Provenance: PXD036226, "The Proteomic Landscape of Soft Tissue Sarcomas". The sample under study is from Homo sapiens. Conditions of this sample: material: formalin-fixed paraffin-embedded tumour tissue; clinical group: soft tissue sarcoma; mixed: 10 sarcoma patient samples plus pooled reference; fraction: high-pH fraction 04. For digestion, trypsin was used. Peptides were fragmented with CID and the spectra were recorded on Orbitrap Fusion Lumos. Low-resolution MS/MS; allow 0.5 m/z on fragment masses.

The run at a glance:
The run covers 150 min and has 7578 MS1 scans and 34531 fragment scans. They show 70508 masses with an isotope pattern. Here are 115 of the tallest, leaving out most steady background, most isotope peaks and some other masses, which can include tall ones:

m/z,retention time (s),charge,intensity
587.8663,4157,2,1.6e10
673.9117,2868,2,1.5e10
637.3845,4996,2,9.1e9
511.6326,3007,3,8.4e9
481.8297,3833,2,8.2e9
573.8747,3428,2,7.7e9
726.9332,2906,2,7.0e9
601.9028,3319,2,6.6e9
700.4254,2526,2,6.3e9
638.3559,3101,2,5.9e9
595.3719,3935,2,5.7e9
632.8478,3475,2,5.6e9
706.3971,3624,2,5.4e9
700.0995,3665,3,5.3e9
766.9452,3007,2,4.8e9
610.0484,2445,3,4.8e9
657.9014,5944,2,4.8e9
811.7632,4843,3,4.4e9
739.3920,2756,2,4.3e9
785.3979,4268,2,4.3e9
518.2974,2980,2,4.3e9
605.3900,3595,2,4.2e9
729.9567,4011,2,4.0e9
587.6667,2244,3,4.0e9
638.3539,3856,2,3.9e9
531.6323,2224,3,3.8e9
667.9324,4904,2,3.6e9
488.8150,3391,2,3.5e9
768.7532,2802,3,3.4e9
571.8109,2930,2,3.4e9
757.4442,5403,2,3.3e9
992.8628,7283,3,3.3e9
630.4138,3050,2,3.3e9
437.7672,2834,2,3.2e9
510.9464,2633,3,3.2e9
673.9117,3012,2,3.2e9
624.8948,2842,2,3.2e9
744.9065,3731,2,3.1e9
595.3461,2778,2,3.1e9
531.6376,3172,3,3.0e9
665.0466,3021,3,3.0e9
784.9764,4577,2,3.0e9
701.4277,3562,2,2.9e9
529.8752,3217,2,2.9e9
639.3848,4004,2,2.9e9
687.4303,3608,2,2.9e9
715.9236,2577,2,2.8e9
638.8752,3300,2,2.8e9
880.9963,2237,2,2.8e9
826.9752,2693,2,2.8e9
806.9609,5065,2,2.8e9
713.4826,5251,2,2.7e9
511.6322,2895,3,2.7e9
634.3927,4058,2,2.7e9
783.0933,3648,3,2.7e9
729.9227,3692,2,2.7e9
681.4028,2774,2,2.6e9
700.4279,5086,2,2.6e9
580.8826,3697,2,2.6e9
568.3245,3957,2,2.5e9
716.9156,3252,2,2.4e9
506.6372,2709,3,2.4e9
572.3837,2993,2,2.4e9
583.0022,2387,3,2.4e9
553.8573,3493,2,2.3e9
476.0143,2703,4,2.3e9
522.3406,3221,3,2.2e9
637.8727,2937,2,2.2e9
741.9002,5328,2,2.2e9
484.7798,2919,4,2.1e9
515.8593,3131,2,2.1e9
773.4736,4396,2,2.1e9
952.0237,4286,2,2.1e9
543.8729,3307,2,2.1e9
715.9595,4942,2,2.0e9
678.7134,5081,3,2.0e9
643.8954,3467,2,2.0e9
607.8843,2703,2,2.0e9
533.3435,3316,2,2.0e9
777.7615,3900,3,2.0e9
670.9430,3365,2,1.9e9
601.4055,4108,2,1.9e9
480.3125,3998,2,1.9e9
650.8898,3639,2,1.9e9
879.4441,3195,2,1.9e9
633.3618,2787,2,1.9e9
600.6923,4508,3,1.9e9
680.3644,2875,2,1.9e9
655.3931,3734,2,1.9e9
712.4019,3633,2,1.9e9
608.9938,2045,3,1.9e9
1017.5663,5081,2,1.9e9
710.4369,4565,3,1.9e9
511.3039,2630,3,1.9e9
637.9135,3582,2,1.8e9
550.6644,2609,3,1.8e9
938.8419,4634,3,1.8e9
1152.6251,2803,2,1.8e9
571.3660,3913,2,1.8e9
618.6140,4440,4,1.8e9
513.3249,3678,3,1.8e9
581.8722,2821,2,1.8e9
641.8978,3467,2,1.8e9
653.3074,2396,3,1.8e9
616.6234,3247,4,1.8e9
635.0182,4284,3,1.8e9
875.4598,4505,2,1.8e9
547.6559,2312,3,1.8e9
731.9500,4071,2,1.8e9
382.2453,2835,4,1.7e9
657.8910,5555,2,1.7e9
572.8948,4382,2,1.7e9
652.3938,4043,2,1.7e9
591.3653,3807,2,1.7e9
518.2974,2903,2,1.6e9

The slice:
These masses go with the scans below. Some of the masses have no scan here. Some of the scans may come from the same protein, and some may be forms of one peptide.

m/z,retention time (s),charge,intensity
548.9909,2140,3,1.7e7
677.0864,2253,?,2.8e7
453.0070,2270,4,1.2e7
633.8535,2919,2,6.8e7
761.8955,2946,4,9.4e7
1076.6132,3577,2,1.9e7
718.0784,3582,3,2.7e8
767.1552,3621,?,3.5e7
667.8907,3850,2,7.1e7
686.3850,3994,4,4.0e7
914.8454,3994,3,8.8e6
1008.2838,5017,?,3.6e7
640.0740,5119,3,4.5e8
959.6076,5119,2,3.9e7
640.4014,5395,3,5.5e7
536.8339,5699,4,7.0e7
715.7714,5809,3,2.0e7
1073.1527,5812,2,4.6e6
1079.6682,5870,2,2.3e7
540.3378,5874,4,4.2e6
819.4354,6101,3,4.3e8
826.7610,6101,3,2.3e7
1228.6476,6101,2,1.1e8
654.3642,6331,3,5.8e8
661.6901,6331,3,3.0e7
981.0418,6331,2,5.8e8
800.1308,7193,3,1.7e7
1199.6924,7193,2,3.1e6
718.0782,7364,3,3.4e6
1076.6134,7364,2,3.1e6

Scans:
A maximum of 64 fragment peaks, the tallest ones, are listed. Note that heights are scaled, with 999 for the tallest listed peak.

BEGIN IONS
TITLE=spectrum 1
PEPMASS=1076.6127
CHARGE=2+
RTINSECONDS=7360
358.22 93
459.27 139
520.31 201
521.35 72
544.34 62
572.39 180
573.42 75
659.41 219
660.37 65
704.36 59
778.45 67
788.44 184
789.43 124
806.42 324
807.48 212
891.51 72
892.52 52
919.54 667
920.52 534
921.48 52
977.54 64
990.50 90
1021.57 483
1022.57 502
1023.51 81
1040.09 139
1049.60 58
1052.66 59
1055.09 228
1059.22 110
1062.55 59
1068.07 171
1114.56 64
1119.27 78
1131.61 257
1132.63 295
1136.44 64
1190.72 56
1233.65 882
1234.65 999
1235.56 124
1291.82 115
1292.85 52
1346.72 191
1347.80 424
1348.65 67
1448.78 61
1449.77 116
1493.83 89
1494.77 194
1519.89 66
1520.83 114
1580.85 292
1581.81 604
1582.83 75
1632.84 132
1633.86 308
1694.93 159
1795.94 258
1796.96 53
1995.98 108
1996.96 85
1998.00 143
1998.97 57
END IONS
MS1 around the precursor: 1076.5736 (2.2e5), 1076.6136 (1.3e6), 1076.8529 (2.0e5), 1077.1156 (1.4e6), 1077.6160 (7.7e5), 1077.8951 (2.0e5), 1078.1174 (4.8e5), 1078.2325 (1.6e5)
Ion assignments: b1 (358.22); b2 (459.27); y4 (520.31); y4 isotope (521.35); a3 (544.34); b3 (572.39); b3 isotope (573.42); b4 (659.41); b4 isotope (660.37); y6 (704.36); a5 (778.45); b5-H2O (788.44); b5 (806.42); b5 isotope (807.48); a6 (891.51); b6 (919.54); y9 (1021.57); b8-NH3 (1114.56); b8 (1131.61); y11 (1233.65); y12 (1346.72); b11 (1448.78); y13 (1493.83); b12 (1519.89); y14 (1580.85); b13 (1632.84)
Match: (+229.16)-QTISFIPDFAVAIPTFR [secure, 99%]
Source protein: Collagen alpha-3(VI) chain (COL6A3, P12111)

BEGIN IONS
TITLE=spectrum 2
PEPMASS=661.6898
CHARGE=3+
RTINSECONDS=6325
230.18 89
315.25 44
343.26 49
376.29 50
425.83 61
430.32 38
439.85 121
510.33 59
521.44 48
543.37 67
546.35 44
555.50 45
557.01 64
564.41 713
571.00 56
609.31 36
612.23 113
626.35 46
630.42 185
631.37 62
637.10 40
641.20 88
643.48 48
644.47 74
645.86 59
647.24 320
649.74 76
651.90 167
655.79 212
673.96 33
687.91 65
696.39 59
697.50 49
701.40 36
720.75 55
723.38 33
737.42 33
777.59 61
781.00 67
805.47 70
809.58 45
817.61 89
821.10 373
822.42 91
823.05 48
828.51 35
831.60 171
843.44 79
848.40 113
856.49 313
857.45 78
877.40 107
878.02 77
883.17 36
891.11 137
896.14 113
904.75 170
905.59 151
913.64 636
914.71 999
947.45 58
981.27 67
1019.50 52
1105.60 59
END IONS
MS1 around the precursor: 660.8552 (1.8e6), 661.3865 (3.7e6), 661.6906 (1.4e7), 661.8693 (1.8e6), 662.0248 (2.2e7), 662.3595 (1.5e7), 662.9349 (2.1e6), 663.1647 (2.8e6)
Ion assignments: a1 (315.25); b1 (343.26); b2 (430.32); b6 2+ (439.85); y4 (510.33); b7 2+ (521.44); b3 (543.37); b8 2+ (571.00); y5 (609.31); b4 (630.42); b4 isotope (631.37); b9 2+ (644.47); prec-H2O 3+ (655.79); b10 2+ (687.91); y6 (696.39); y12 2+ (720.75); b11 2+ (737.42); y13 2+ (777.59); b12 2+ (781.00); y14 2+ (821.10); b13-H2O 2+ (822.42); b13 2+ (831.60); y7 (843.44); b14-H2O 2+ (896.14); b14 2+ (904.75); y9 (1105.60)
Match: (+229.16)-ISLSPEYVFSVSTFR plus a sodium ion in place of a proton (+21.982 Da), site not determined [probable, 90%]
Source protein: Collagen alpha-3(VI) chain (COL6A3, P12111)

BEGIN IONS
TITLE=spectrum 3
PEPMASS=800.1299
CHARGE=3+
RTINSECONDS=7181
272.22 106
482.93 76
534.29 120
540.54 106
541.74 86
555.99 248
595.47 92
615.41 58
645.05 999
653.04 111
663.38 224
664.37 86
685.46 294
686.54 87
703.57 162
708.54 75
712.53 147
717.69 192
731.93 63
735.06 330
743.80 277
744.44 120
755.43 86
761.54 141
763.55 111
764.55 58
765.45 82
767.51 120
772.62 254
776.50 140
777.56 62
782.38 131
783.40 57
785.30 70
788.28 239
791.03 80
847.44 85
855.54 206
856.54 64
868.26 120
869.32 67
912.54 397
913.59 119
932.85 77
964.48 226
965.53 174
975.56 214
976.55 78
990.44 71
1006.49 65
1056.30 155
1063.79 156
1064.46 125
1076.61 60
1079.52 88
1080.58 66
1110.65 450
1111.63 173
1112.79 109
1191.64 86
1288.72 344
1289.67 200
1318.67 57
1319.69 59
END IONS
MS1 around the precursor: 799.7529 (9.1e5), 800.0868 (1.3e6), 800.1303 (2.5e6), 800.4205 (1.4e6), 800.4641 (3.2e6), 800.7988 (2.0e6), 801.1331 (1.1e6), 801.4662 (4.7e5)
Ion assignments: y4 (534.29); b9 2+ (555.99); b10-H2O 2+ (595.47); y12 2+ (645.05); b11-H2O 2+ (653.04); y5 (663.38); y5 isotope (664.37); b4 (685.46); b4 isotope (686.54); b12-H2O 2+ (703.57); b12 2+ (712.53); b13-H2O 2+ (731.93); y14-H2O 2+ (735.06); y14 2+ (743.80); y15-H2O 2+ (763.55); b14-H2O 2+ (767.51); y15 2+ (772.62); y6 (776.50); y6 isotope (777.56); y7 (847.44); b6 (855.54); b6 isotope (856.54); b7 (912.54); b7 isotope (913.59); y19 2+ (964.48); y9 (975.56); y9 isotope (976.55); b18 2+ (1006.49); b19 2+ (1056.30); y10 (1076.61); b9 (1110.65); b9 isotope (1111.63); y11 (1191.64); y12 (1288.72); y12 isotope (1289.67)
Match: (+229.16)-QLTLLGGPTPN(+0.98)TGAALEFVLR [probable, 95%]
Source protein: Collagen alpha-3(VI) chain (COL6A3, P12111)

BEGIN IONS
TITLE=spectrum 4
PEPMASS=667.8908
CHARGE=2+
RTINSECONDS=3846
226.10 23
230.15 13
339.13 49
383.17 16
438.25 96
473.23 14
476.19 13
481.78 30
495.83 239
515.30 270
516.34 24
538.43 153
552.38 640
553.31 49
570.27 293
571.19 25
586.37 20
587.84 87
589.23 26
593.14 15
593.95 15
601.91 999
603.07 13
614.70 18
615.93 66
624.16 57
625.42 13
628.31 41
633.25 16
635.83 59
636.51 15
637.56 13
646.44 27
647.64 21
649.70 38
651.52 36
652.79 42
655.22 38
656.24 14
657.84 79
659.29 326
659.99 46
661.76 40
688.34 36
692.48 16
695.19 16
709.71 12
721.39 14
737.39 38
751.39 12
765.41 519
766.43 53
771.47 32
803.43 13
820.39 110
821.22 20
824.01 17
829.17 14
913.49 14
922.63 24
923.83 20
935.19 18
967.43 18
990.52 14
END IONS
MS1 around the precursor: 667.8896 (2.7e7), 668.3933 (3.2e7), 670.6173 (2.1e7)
Ion assignments: b7 2+ (495.83); b3 (515.30); b3 isotope (516.34); b8 2+ (552.38); y5 (570.27); y5 isotope (571.19); b9 2+ (601.91); b4 (628.31); prec-H2O 2+ (659.29); a5 (737.39); b5 (765.41); b5 isotope (766.43); y7 (820.39); y7 isotope (821.22)
Match: (+229.16)-IGDLHPQIVN [secure, 99%]
Source protein: Collagen alpha-3(VI) chain (COL6A3, P12111)

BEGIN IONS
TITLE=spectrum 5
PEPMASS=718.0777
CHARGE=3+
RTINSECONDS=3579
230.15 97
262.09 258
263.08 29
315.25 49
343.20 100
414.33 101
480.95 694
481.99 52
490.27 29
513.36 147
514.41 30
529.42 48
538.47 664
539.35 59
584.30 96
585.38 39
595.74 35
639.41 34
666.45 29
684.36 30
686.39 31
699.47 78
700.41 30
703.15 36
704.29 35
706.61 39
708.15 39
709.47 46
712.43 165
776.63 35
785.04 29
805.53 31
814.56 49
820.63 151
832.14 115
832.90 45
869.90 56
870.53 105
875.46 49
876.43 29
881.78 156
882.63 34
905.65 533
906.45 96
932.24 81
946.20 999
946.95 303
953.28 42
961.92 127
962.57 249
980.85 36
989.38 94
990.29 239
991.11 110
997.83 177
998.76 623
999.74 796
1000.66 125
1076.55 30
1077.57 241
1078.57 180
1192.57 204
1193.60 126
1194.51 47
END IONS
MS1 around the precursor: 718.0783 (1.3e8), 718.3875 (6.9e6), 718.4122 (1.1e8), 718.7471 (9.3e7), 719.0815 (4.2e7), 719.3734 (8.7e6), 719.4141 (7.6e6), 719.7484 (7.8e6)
Ion assignments: no assignments
Match: unidentified

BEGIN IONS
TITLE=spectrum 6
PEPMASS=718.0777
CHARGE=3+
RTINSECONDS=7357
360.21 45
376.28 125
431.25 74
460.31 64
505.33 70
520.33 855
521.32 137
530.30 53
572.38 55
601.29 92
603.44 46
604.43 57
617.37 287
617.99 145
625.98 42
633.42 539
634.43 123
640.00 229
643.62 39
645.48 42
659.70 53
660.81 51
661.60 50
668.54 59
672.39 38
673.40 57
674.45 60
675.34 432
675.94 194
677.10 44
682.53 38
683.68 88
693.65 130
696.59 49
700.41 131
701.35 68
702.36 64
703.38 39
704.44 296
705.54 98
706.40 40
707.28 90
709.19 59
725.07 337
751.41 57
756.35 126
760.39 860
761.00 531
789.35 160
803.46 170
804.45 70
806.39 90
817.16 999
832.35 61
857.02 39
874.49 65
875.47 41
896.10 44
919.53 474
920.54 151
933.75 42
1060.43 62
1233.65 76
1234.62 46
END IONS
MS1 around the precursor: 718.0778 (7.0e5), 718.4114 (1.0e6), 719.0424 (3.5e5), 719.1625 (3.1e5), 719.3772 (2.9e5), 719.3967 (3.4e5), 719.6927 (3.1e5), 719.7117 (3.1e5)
The same neutral mass as scan 1, in a different charge state and at about the same time. The peaks in common include scan 1's b3, b5, b6, y4, y6 and y11.
Ion assignments: a2 (431.25); y4 (520.33); y4 isotope (521.32); b3 (572.38); y11 2+ (617.37); y5 (633.42); y5 isotope (634.43); b9 2+ (640.00); b10 2+ (675.34); y6 (704.44); y6 isotope (705.54); b11 2+ (725.07); b12-H2O 2+ (751.41); b12 2+ (760.39); y7 (803.46); y7 isotope (804.45); b5 (806.39); b13 2+ (817.16); y8 (874.49); y8 isotope (875.47); b6 (919.53); b6 isotope (920.54); y11 (1233.65); y11 isotope (1234.62)
Match: (+229.16)-QTISFIPDFAVAIPTFR [secure, 99%]
Source protein: Collagen alpha-3(VI) chain (COL6A3, P12111)

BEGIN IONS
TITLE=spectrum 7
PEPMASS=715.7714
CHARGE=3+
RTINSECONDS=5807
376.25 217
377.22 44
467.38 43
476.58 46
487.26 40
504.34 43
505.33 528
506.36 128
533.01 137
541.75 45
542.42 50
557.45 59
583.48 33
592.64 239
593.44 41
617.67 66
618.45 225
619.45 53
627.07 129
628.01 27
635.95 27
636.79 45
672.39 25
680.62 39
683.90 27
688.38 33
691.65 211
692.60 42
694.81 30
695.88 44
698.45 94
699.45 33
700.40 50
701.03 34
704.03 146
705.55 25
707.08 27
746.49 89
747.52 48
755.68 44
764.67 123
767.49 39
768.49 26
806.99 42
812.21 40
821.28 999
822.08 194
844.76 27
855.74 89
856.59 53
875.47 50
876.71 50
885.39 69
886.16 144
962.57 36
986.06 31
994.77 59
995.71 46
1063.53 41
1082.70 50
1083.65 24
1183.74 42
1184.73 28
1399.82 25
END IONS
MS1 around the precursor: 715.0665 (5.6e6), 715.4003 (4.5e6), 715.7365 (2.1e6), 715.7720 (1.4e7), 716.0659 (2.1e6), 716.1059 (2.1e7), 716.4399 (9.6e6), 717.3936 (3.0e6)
Ion assignments: y1 (376.25); y1 isotope (377.22); y2 (505.33); y2 isotope (506.36); b8-H2O 2+ (533.01); b3 (557.45); b9 2+ (592.64); y3 (618.45); y3 isotope (619.45); b10-H2O 2+ (627.07); b10 2+ (635.95); b11-H2O 2+ (691.65); b11 2+ (700.40); y4 (746.49); y4 isotope (747.52); b12 2+ (764.67); b5 (767.49); b13 2+ (821.28); y5 (875.47); y6 (962.57); y7 (1063.53); b8 (1082.70); b8 isotope (1083.65); b9 (1183.74); b9 isotope (1184.73); b11 (1399.82)
Match: (+229.16)-LLTPITTLTSEQIQ(+0.98)K(+229.16) [probable, 85%]; else (+229.16)-LLTPITTLTSEQ(+0.98)IQK(+229.16) [outside chance, 10%]
The fragments leave the site open.
Source protein: Collagen alpha-3(VI) chain (COL6A3, P12111)

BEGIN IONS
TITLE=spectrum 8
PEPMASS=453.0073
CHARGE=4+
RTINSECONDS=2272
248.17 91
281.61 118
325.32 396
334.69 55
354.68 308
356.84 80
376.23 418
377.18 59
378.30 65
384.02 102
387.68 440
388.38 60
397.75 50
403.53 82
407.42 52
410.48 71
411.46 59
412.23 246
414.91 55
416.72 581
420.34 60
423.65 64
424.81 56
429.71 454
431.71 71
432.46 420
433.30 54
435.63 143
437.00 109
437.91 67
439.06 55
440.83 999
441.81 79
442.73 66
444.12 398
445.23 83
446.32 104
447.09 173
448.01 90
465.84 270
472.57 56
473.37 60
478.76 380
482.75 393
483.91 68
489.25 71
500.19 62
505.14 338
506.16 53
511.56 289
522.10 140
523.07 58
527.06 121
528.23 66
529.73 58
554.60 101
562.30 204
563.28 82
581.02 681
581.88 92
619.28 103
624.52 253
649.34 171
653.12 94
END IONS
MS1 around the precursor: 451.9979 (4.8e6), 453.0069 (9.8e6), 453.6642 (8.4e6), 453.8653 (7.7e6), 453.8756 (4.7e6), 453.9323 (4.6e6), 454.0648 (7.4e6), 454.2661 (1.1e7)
Ion assignments: y3 2+ (281.61); y4 2+ (325.32); y1 (376.23); y1 isotope (377.18); b8 2+ (482.75); y2 (505.14); y2 isotope (506.16); y3 (562.30); y3 isotope (563.28); b10 2+ (581.02); b11 2+ (624.52); y4 (649.34); b12 2+ (653.12)
Match: (+229.16)-SVHN(+0.98)GAPAPVSGEK(+229.16) [probable, 90%]
Source protein: Collagen alpha-3(VI) chain (COL6A3, P12111)

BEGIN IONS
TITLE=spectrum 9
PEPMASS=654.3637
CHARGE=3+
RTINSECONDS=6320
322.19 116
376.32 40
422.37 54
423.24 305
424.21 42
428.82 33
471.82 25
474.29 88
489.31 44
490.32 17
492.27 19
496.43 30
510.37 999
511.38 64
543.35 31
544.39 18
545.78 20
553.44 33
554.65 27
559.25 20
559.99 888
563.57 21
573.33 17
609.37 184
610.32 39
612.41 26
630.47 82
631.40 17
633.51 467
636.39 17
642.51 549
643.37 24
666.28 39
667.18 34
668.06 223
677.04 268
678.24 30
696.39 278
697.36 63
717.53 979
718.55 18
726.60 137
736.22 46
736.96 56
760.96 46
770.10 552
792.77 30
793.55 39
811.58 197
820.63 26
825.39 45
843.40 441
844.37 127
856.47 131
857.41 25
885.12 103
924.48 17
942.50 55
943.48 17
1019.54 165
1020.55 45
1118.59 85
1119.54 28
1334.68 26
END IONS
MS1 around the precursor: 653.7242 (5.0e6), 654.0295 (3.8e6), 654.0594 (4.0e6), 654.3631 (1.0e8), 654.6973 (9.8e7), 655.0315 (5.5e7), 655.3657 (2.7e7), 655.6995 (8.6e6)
Against scan 2, the neutral mass is about 21.98 Da lighter. Shared peaks include that scan's b3, b4, y5, y6 and y7. Moved by the same mass, divided by the ion's charge: that scan's b8 2+ to 559.99, b9 2+ to 633.51, b10 2+ to 677.04, b11 2+ to 726.60, b12 2+ to 770.10.
Ion assignments: y2 (322.19); y7 2+ (422.37); y3 (423.24); y3 isotope (424.21); y8 2+ (471.82); y4 or b7 2+ (510.37); b3 (543.35); y9 2+ (553.44); b8 2+ (559.99); y5 (609.37); y5 isotope (610.32); b4-H2O (612.41); b4 (630.47); b4 isotope (631.40); b9 2+ (633.51); y11 2+ (666.28); b10-H2O 2+ (668.06); b10 2+ (677.04); y6 (696.39); y6 isotope (697.36); b11-H2O 2+ (717.53); b11 2+ (726.60); b12-H2O 2+ (760.96); b12 2+ (770.10); b13-H2O 2+ (811.58); b13 2+ (820.63); y7-H2O (825.39); y7 (843.40); y7 isotope (844.37); b6 (856.47); b6 isotope (857.41); b14-H2O 2+ (885.12); y8 (942.50); y8 isotope (943.48); b7 (1019.54); b7 isotope (1020.55); b8 (1118.59); b8 isotope (1119.54); b10-H2O (1334.68)
Match: (+229.16)-ISLSPEYVFSVSTFR [secure, 99%]
Source protein: Collagen alpha-3(VI) chain (COL6A3, P12111)

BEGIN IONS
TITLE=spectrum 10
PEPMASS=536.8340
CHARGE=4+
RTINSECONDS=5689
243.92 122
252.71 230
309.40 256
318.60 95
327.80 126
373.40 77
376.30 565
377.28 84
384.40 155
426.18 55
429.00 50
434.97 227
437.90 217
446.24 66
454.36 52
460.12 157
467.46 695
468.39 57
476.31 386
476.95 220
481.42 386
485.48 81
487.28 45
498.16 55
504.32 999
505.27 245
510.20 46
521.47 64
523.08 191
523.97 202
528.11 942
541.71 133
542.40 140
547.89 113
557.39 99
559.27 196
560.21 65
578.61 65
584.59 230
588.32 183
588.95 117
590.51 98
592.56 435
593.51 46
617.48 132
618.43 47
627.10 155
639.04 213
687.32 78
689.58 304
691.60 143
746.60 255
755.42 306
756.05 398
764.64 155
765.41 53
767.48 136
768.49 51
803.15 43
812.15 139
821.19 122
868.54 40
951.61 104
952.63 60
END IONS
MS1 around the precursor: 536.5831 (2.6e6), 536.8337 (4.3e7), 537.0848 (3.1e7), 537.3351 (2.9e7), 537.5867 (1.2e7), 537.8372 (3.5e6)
Against scan 7, the neutral mass is about 0.99 Da lighter. The peaks in common include scan 7's b3, b5, b9 2+, b12 2+, b13 2+ and y1.
Ion assignments: y2 2+ (252.71); y3 2+ (309.40); y4 2+ (373.40); y1 (376.30); y1 isotope (377.28); y5 2+ (437.90); b7-H2O 2+ (476.31); y6 2+ (481.42); b7 2+ (485.48); y2-NH3 (487.28); y2 (504.32); y2 isotope (505.27); b8 2+ (541.71); b3 (557.39); y8 2+ (588.32); b9 2+ (592.56); y3 (617.48); y3 isotope (618.43); b10-H2O 2+ (627.10); y9 2+ (639.04); y10 2+ (689.58); b11-H2O 2+ (691.60); b12-H2O 2+ (755.42); b12 2+ (764.64); b5 (767.48); b5 isotope (768.49); b13-H2O 2+ (812.15); b13 2+ (821.19); b6 (868.54); b7-H2O (951.61); b7-H2O isotope (952.63)
Match: (+229.16)-LLTPITTLTSEQIQK(+229.16) [secure, 99%]
Source protein: Collagen alpha-3(VI) chain (COL6A3, P12111)

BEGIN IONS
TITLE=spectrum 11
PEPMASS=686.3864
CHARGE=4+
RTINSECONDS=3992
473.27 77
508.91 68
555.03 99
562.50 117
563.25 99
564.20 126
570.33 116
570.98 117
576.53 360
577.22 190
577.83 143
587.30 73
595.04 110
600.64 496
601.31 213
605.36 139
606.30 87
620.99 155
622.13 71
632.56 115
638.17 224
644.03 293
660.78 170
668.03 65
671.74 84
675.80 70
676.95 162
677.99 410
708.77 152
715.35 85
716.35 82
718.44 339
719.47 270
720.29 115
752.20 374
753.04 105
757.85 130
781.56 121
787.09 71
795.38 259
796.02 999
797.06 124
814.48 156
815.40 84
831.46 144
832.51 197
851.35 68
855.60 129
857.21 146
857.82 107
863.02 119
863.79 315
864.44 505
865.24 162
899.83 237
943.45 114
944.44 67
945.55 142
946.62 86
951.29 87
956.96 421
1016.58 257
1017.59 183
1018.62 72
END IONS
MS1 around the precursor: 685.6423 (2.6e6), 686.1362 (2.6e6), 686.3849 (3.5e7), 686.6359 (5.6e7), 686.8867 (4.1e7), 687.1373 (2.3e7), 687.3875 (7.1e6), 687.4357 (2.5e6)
Ion assignments: y4 (473.27); b7 2+ (508.91); y13 3+ (576.53); b3 (605.36); b9 2+ (620.99); y16 3+ (675.80); y6 (715.35); b4 (718.44); y11 2+ (752.20); y12 2+ (795.38); y7 (814.48); y7 isotope (815.40); b5 (831.46); y13 2+ (864.44); y14 2+ (899.83); y8 (943.45); y8 isotope (944.44); b6 (945.55); b6 isotope (946.62); y15 2+ (956.96); b7 (1016.58); b7 isotope (1017.59)
Match: (+229.16)-VEFLLNAHSSK(+229.16)DEVQNAVQR [secure, 99%]
Source protein: Collagen alpha-3(VI) chain (COL6A3, P12111)

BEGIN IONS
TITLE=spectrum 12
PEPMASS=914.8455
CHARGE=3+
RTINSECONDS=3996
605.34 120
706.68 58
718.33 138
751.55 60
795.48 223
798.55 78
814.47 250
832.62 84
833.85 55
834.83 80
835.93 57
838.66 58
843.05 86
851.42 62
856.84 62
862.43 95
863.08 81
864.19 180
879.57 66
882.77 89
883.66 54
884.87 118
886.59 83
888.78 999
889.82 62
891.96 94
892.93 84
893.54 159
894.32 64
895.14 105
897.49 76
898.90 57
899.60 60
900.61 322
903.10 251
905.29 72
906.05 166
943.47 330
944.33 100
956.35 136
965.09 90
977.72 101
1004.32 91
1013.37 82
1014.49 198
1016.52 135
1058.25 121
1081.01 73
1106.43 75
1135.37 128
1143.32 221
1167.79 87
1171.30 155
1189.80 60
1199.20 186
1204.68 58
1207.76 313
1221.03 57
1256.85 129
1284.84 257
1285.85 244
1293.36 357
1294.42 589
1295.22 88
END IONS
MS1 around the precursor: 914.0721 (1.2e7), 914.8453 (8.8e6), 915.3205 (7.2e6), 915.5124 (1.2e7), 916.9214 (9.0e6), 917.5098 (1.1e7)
The same neutral mass as scan 11, in a different charge state and at about the same time. Recurring here: scan 11's b3, b4, b7, y7, y8, y12 2+, y13 2+ and y14 2+.
Ion assignments: b3 (605.34); b4 (718.33); y12 2+ (795.48); y7 (814.47); b11 2+ (843.05); y13 2+ (864.19); y14 2+ (899.60); b12 2+ (900.61); y8 (943.47); y8 isotope (944.33); b13 2+ (965.09); b14 2+ (1014.49); b7 (1016.52); y18 2+ (1143.32); b17 2+ (1171.30); y19 2+ (1207.76); b19 2+ (1284.84)
Match: (+229.16)-VEFLLNAHSSK(+229.16)DEVQNAVQR [secure, 99%]
Source protein: Collagen alpha-3(VI) chain (COL6A3, P12111)

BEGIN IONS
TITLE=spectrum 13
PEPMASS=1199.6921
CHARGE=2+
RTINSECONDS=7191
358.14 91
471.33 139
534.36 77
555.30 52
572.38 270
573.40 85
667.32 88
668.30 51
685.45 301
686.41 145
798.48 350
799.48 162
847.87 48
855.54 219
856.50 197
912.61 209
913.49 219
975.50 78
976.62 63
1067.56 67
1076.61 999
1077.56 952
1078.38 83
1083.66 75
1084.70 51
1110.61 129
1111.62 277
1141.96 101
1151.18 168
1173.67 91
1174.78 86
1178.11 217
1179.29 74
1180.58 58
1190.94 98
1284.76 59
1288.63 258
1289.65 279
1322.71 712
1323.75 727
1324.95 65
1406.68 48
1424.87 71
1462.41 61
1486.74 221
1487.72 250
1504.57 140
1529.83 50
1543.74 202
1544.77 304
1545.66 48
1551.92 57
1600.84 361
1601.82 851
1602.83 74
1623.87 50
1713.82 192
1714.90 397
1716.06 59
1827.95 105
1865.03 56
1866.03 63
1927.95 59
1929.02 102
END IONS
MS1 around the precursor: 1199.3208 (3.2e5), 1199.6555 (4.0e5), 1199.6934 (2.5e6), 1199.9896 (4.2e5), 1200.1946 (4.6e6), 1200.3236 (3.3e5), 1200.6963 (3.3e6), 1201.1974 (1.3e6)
Same neutral mass as scan 3, in a different charge state and at about the same time. Shared peaks include that scan's b4, b6, b7, b9, y4, y9, y10 and y12.
Ion assignments: b1 (358.14); b2 (471.33); y4 (534.36); b3-NH3 (555.30); b3 (572.38); b3 isotope (573.40); b4-H2O (667.32); b4 (685.45); b4 isotope (686.41); b5 (798.48); b5 isotope (799.48); b6 (855.54); b7 (912.61); y9 (975.50); y10 (1076.61); b9 (1110.61); y11-H2O (1173.67); prec-H2O 2+ (1190.94); y12 (1288.63); b11 (1322.71); b11 isotope (1323.75); b12-NH3 (1406.68); y14 (1486.74); y14 isotope (1487.72); y15 (1543.74); b14 (1551.92); y16 (1600.84); y17 (1713.82); b17 (1865.03); b17 isotope (1866.03); y19 (1927.95)
Match: (+229.16)-QLTLLGGPTPN(+0.98)TGAALEFVLR [secure, 99%]
Source protein: Collagen alpha-3(VI) chain (COL6A3, P12111)

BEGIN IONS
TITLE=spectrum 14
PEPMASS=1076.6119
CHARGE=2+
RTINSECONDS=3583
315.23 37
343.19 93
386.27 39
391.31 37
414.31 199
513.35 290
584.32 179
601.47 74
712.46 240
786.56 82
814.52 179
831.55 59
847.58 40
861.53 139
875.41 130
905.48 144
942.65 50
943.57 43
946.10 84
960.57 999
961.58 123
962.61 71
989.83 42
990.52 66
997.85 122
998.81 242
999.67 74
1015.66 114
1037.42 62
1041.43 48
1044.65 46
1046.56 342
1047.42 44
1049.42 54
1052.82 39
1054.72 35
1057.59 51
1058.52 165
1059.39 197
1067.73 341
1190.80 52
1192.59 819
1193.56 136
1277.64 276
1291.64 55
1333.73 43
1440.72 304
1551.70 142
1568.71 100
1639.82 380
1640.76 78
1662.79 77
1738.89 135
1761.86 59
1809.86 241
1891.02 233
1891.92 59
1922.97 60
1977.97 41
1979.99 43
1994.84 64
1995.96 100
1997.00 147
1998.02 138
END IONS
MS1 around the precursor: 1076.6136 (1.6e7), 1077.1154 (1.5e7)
Ion assignments: no assignments
Match: unidentified

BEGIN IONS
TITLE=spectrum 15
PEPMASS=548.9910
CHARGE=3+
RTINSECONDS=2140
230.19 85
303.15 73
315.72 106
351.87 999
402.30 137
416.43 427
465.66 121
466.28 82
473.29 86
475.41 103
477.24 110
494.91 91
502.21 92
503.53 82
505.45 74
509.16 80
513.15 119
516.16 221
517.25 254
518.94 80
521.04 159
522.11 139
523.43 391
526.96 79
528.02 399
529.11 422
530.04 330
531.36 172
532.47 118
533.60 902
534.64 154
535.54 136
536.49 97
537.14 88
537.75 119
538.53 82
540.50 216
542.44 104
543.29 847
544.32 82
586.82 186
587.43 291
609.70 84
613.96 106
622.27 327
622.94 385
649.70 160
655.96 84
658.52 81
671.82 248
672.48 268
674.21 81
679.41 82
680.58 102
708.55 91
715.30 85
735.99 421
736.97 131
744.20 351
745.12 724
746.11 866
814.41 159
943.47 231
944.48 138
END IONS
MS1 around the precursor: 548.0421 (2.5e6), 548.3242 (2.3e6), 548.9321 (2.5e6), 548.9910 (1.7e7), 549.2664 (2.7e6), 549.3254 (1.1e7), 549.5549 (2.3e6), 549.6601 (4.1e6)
Against scan 12, the neutral mass is about 1097.56 Da lighter. The peaks in common include that scan's y7 and y8. Moved by the same mass, divided by the ion's charge: scan 12's b12 2+ to 351.87 (b2 2+ here), b13 2+ to 416.43 (b3 2+ here), b17 2+ to 622.27 (b7 2+ here), b19 2+ to 735.99 (b9 2+ here).
Ion assignments: y2 (303.15); b2 2+ (351.87); y3 (402.30); b3 2+ (416.43); y4 (473.29); prec-H2O 3+ (543.29); b6 2+ (586.82); b1 or y5 (587.43); b7 2+ (622.27); b8 2+ (671.82); y6 (715.30); b9 2+ (735.99); y7 (814.41); y8 (943.47); y8 isotope (944.48)
Match: (+229.16)-K(+229.16)DEVQNAVQR [secure, 99%]
Source protein: Collagen alpha-3(VI) chain (COL6A3, P12111)

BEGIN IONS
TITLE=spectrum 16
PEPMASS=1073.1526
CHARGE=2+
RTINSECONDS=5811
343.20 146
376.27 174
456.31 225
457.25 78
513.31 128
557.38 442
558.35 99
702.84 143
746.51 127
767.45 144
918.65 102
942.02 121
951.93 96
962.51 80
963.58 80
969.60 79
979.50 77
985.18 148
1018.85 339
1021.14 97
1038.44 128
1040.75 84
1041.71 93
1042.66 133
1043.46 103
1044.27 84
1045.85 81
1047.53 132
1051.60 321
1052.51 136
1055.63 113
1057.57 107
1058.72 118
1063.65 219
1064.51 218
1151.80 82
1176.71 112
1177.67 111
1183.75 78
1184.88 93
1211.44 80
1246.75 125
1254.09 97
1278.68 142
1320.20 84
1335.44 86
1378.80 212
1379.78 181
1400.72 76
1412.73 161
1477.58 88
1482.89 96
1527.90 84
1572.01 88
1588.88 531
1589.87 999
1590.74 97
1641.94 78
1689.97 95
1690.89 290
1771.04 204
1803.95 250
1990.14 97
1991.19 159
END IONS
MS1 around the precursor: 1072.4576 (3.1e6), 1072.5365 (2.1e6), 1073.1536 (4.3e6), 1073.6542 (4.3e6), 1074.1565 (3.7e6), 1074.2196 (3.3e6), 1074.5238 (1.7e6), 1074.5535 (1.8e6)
Ion assignments: b1 (343.20); y1 (376.27); b2 (456.31); b2 isotope (457.25); b3 (557.38); b3 isotope (558.35); y4 (746.51); b5 (767.45); y6 (962.51); b7 (969.60); y7 (1063.65); y8 (1176.71); b9 (1183.75); y10 (1378.80); y10 isotope (1379.78); b12 (1527.90); y12 (1588.88); y13 (1689.97)
Match: (+229.16)-LLTPITTLTSEQIQ(+0.98)K(+229.16) [uncertain, 50%]; else (+229.16)-LLTPITTLTSEQ(+0.98)IQK(+229.16) [uncertain, 40%]
The fragments leave the site open.
Source protein: Collagen alpha-3(VI) chain (COL6A3, P12111)

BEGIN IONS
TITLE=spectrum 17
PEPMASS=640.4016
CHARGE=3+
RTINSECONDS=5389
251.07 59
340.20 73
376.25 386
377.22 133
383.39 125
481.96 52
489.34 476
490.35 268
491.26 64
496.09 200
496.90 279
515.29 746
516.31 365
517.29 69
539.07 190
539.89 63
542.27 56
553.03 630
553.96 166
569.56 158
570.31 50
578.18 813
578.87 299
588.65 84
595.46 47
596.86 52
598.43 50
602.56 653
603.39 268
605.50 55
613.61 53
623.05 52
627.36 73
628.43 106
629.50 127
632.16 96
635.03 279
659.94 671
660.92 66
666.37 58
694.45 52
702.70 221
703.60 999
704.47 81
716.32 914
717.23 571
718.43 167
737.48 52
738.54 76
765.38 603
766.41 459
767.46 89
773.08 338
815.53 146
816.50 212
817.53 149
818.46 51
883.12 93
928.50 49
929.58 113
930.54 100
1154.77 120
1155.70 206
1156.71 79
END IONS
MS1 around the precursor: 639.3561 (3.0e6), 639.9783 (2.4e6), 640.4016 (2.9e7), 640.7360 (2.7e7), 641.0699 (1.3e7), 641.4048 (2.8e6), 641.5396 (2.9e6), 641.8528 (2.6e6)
Relative to scan 4, this peptide measures about 584.42 Da heavier. The peaks in common include scan 4's b3, b4, b5 and b7 2+. Moved by the same mass: that scan's y5 to 1154.77 (y8 here).
Ion assignments: y1 (376.25); y1 isotope (377.22); b5 2+ (383.39); y2 (489.34); b7 2+ (496.09); b3 (515.29); y8 2+ (578.18); y3 (602.56); y3 isotope (603.39); b4 (628.43); b11 2+ (716.32); a5 (737.48); b5 (765.38); y5 (816.50); y6 (929.58); y8 (1154.77)
Match: (+229.16)-IGDLHPQIVN(+0.98)LLK(+229.16) [uncertain, 60%]; else (+229.16)-IGDLHPQ(+0.98)IVNLLK(+229.16) [outside chance, 35%]
The fragments leave the site open.
Source protein: Collagen alpha-3(VI) chain (COL6A3, P12111)

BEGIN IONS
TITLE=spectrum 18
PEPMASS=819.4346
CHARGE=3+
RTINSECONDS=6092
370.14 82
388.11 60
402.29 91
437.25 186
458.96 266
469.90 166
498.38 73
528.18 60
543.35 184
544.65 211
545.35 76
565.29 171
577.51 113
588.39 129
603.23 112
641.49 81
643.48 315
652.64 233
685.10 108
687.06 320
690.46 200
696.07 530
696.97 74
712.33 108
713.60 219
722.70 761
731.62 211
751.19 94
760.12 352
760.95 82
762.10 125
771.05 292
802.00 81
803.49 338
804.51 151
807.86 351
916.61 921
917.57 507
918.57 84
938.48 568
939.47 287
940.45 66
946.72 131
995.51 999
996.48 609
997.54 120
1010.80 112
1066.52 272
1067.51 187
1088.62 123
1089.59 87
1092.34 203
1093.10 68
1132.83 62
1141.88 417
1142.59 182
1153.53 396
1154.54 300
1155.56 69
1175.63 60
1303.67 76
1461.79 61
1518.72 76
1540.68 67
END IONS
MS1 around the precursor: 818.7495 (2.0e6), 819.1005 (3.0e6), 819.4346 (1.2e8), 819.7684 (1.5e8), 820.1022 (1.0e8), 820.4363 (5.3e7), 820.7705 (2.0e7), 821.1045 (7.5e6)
Ion assignments: b5 2+ (402.29); y3 (437.25); b6 2+ (458.96); y7 2+ (469.90); y8 2+ (498.38); b3 (543.35); y4 (565.29); y10 2+ (577.51); b9 2+ (588.39); y11 2+ (641.49); b10-H2O 2+ (643.48); b10 2+ (652.64); y12 2+ (685.10); b11-H2O 2+ (687.06); b4 (690.46); b11 2+ (696.07); y5 (712.33); y13 2+ (713.60); b12-H2O 2+ (722.70); b12 2+ (731.62); b13-H2O 2+ (751.19); b13 2+ (760.12); y14-H2O 2+ (762.10); y14 2+ (771.05); b5 (803.49); b5 isotope (804.51); b6 (916.61); b6 isotope (917.57); y7 (938.48); y7 isotope (939.47); b16 2+ (946.72); y8 (995.51); y8 isotope (996.48); b17 2+ (1010.80); y9 (1066.52); y9 isotope (1067.51); b8 (1088.62); b8 isotope (1089.59); b18 2+ (1092.34); b19-H2O 2+ (1132.83); b19 2+ (1141.88); y10 (1153.53); y10 isotope (1154.54); b9 (1175.63); b10 (1303.67); b12 (1461.79); b13 (1518.72); y14 (1540.68)
Match: (+229.16)-DVVFLIDGSQSAGPEFQYVR [secure, 99%]
Source protein: Collagen alpha-3(VI) chain (COL6A3, P12111)

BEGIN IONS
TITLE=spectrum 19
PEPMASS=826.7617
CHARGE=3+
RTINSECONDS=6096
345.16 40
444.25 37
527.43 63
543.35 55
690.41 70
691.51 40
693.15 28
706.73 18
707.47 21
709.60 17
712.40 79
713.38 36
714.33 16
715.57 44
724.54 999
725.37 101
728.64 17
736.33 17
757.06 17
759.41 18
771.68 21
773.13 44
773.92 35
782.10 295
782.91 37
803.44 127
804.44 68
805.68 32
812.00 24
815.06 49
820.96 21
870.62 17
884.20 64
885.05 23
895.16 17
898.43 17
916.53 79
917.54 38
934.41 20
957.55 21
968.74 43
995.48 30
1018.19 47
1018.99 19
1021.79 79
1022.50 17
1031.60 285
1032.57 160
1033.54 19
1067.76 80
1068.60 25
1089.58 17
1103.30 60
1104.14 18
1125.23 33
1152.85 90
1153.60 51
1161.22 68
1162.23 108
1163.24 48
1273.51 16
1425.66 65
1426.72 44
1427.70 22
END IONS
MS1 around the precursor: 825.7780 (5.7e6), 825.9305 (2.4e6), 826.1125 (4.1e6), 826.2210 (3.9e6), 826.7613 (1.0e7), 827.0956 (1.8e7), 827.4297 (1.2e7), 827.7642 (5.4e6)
Ion assignments: no assignments
Match: no peptide assigned

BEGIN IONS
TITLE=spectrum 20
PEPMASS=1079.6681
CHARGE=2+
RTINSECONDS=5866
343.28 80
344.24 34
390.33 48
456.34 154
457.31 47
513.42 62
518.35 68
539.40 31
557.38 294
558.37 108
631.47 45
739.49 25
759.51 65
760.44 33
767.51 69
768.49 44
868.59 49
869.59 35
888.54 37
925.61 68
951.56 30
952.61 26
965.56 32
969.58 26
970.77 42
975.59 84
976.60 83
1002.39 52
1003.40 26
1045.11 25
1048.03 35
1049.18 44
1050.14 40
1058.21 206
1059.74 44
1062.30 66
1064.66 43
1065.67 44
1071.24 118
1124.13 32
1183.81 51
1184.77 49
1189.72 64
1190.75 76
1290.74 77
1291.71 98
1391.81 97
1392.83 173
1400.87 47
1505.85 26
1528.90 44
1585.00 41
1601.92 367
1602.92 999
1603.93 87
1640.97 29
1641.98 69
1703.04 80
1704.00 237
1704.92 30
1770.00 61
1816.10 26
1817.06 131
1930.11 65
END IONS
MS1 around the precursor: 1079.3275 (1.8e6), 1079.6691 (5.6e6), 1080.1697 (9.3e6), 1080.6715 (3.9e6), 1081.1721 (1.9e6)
Ion assignments: no assignments
Match: unidentified

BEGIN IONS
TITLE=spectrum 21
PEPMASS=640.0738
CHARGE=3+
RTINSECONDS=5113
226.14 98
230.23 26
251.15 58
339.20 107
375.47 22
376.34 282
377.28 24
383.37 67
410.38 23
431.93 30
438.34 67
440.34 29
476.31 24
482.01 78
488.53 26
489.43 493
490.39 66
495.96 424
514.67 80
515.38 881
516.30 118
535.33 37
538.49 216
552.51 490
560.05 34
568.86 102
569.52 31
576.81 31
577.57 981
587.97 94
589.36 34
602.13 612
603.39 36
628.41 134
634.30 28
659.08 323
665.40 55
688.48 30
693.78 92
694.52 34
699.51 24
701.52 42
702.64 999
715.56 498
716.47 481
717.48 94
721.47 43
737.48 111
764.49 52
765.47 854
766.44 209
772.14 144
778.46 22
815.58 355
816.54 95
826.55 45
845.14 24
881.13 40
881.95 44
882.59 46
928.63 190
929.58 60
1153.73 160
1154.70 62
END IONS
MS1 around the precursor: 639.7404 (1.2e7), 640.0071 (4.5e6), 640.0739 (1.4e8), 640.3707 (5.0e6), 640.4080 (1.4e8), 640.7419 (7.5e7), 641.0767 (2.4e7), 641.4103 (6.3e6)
Against scan 4, this peptide measures about 583.43 Da heavier. Recurring here: scan 4's b3, b4, b5, b7 2+, b8 2+ and b9 2+. Moved by the same mass: that scan's y5 to 1153.73 (y8 here).
Ion assignments: y1 (376.34); y1 isotope (377.28); b6 2+ (431.93); y2 (489.43); y2 isotope (490.39); b7 2+ (495.96); b3 (515.38); b3 isotope (516.30); b8 2+ (552.51); y8-NH3 2+ or y8-H2O 2+ (568.86); y8 2+ (577.57); b9 2+ (602.13); b4 (628.41); b10 2+ (659.08); y4-NH3 (699.51); y10 2+ (702.64); b11 2+ (715.56); y4 (716.47); y4 isotope (717.48); a5 (737.48); b5 (765.47); b5 isotope (766.44); b12 2+ (772.14); y5 (815.58); y5 isotope (816.54); y6 (928.63); y6 isotope (929.58); y8 (1153.73); y8 isotope (1154.70)
Match: (+229.16)-IGDLHPQIVNLLK(+229.16) [secure, 99%]
Source protein: Collagen alpha-3(VI) chain (COL6A3, P12111)

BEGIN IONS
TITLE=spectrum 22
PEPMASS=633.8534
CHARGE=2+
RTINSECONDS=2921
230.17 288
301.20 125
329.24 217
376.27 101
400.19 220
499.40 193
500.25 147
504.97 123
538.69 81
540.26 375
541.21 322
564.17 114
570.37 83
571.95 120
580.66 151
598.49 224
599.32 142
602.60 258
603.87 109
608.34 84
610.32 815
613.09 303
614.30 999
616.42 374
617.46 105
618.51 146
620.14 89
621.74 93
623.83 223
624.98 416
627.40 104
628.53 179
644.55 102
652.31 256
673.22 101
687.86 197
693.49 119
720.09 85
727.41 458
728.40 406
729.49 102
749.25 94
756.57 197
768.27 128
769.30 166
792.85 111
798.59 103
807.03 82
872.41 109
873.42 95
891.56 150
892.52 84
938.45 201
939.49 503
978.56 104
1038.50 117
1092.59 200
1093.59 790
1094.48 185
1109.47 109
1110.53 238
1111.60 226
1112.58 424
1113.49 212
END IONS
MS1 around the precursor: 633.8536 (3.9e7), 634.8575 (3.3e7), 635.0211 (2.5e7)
Ion assignments: a1 (301.20); b1 (329.24); b2 (400.19); b3 (499.40); y4 (540.26); b4 (598.49); prec-H2O 2+ (624.98); y5-NH3 (652.31); b5 (727.41); y6 (768.27); b6-H2O (872.41); y8 (938.45); b8 (1092.59)
Match: (+229.16)-VAVVQ(+0.98)YSDR [secure, 98%]
Source protein: Collagen alpha-3(VI) chain (COL6A3, P12111)

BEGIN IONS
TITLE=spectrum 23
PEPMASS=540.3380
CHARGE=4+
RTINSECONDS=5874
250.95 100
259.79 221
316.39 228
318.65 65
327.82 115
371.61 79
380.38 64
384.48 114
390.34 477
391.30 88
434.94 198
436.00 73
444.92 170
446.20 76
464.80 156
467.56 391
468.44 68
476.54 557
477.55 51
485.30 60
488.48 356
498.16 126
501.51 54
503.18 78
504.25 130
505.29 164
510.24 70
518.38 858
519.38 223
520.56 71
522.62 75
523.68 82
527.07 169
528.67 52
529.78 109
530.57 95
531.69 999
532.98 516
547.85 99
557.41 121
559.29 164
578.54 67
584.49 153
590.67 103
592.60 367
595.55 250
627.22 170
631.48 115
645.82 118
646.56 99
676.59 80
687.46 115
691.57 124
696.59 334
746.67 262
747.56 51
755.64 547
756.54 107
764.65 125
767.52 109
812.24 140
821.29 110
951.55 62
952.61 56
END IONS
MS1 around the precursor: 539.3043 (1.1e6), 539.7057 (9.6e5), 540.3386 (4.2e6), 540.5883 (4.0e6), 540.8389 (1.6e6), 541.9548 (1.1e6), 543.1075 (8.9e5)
Ion assignments: no assignments
Match: unknown

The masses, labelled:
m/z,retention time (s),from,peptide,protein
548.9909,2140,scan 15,(+229.16)-K(+229.16)DEVQNAVQR,COL6A3
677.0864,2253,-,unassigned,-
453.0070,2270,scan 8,(+229.16)-SVHN(+0.98)GAPAPVSGEK(+229.16),COL6A3
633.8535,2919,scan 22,(+229.16)-VAVVQ(+0.98)YSDR,COL6A3
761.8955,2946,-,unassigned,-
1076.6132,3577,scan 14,unassigned,-
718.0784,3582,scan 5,unassigned,-
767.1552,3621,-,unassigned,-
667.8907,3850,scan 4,(+229.16)-IGDLHPQIVN,COL6A3
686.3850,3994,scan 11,(+229.16)-VEFLLNAHSSK(+229.16)DEVQNAVQR,COL6A3
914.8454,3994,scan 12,(+229.16)-VEFLLNAHSSK(+229.16)DEVQNAVQR,COL6A3
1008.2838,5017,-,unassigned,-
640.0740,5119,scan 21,(+229.16)-IGDLHPQIVNLLK(+229.16),COL6A3
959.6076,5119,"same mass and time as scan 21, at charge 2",(+229.16)-IGDLHPQIVNLLK(+229.16),COL6A3
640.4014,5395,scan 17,(+229.16)-IGDLHPQIVN(+0.98)LLK(+229.16) (site uncertain),COL6A3
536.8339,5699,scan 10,(+229.16)-LLTPITTLTSEQIQK(+229.16),COL6A3
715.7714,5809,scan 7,(+229.16)-LLTPITTLTSEQIQ(+0.98)K(+229.16) (site uncertain),COL6A3
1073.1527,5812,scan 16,(+229.16)-LLTPITTLTSEQIQ(+0.98)K(+229.16) (site uncertain),COL6A3
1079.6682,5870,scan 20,unassigned,-
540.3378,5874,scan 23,unassigned,-
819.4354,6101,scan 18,(+229.16)-DVVFLIDGSQSAGPEFQYVR,COL6A3
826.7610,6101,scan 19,unassigned,-
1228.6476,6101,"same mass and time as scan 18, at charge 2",(+229.16)-DVVFLIDGSQSAGPEFQYVR,COL6A3
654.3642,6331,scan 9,(+229.16)-ISLSPEYVFSVSTFR,COL6A3
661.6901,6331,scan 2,(+229.16)-ISLSPEYVFSVSTFR with a sodium ion in place of a proton (+21.982 Da); the site is not settled,COL6A3
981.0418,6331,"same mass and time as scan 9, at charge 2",(+229.16)-ISLSPEYVFSVSTFR,COL6A3
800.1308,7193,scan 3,(+229.16)-QLTLLGGPTPN(+0.98)TGAALEFVLR,COL6A3
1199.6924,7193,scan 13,(+229.16)-QLTLLGGPTPN(+0.98)TGAALEFVLR,COL6A3
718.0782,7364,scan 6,(+229.16)-QTISFIPDFAVAIPTFR,COL6A3
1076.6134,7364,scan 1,(+229.16)-QTISFIPDFAVAIPTFR,COL6A3

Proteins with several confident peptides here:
- Scans 1, 2, 3, 4, 6, 7, 8, 9, 10, 11, 12, 13, 15, 16, 17, 18, 21 and 22: 11 peptides of Collagen alpha-3(VI) chain (COL6A3, P12111). These scans cover residues 1002-1028, 1067-1075, 1097-1117, 1176-1192, 1233-1252, 1282-1301, 1381-1395 and 1404-1418 of its 3177 residues.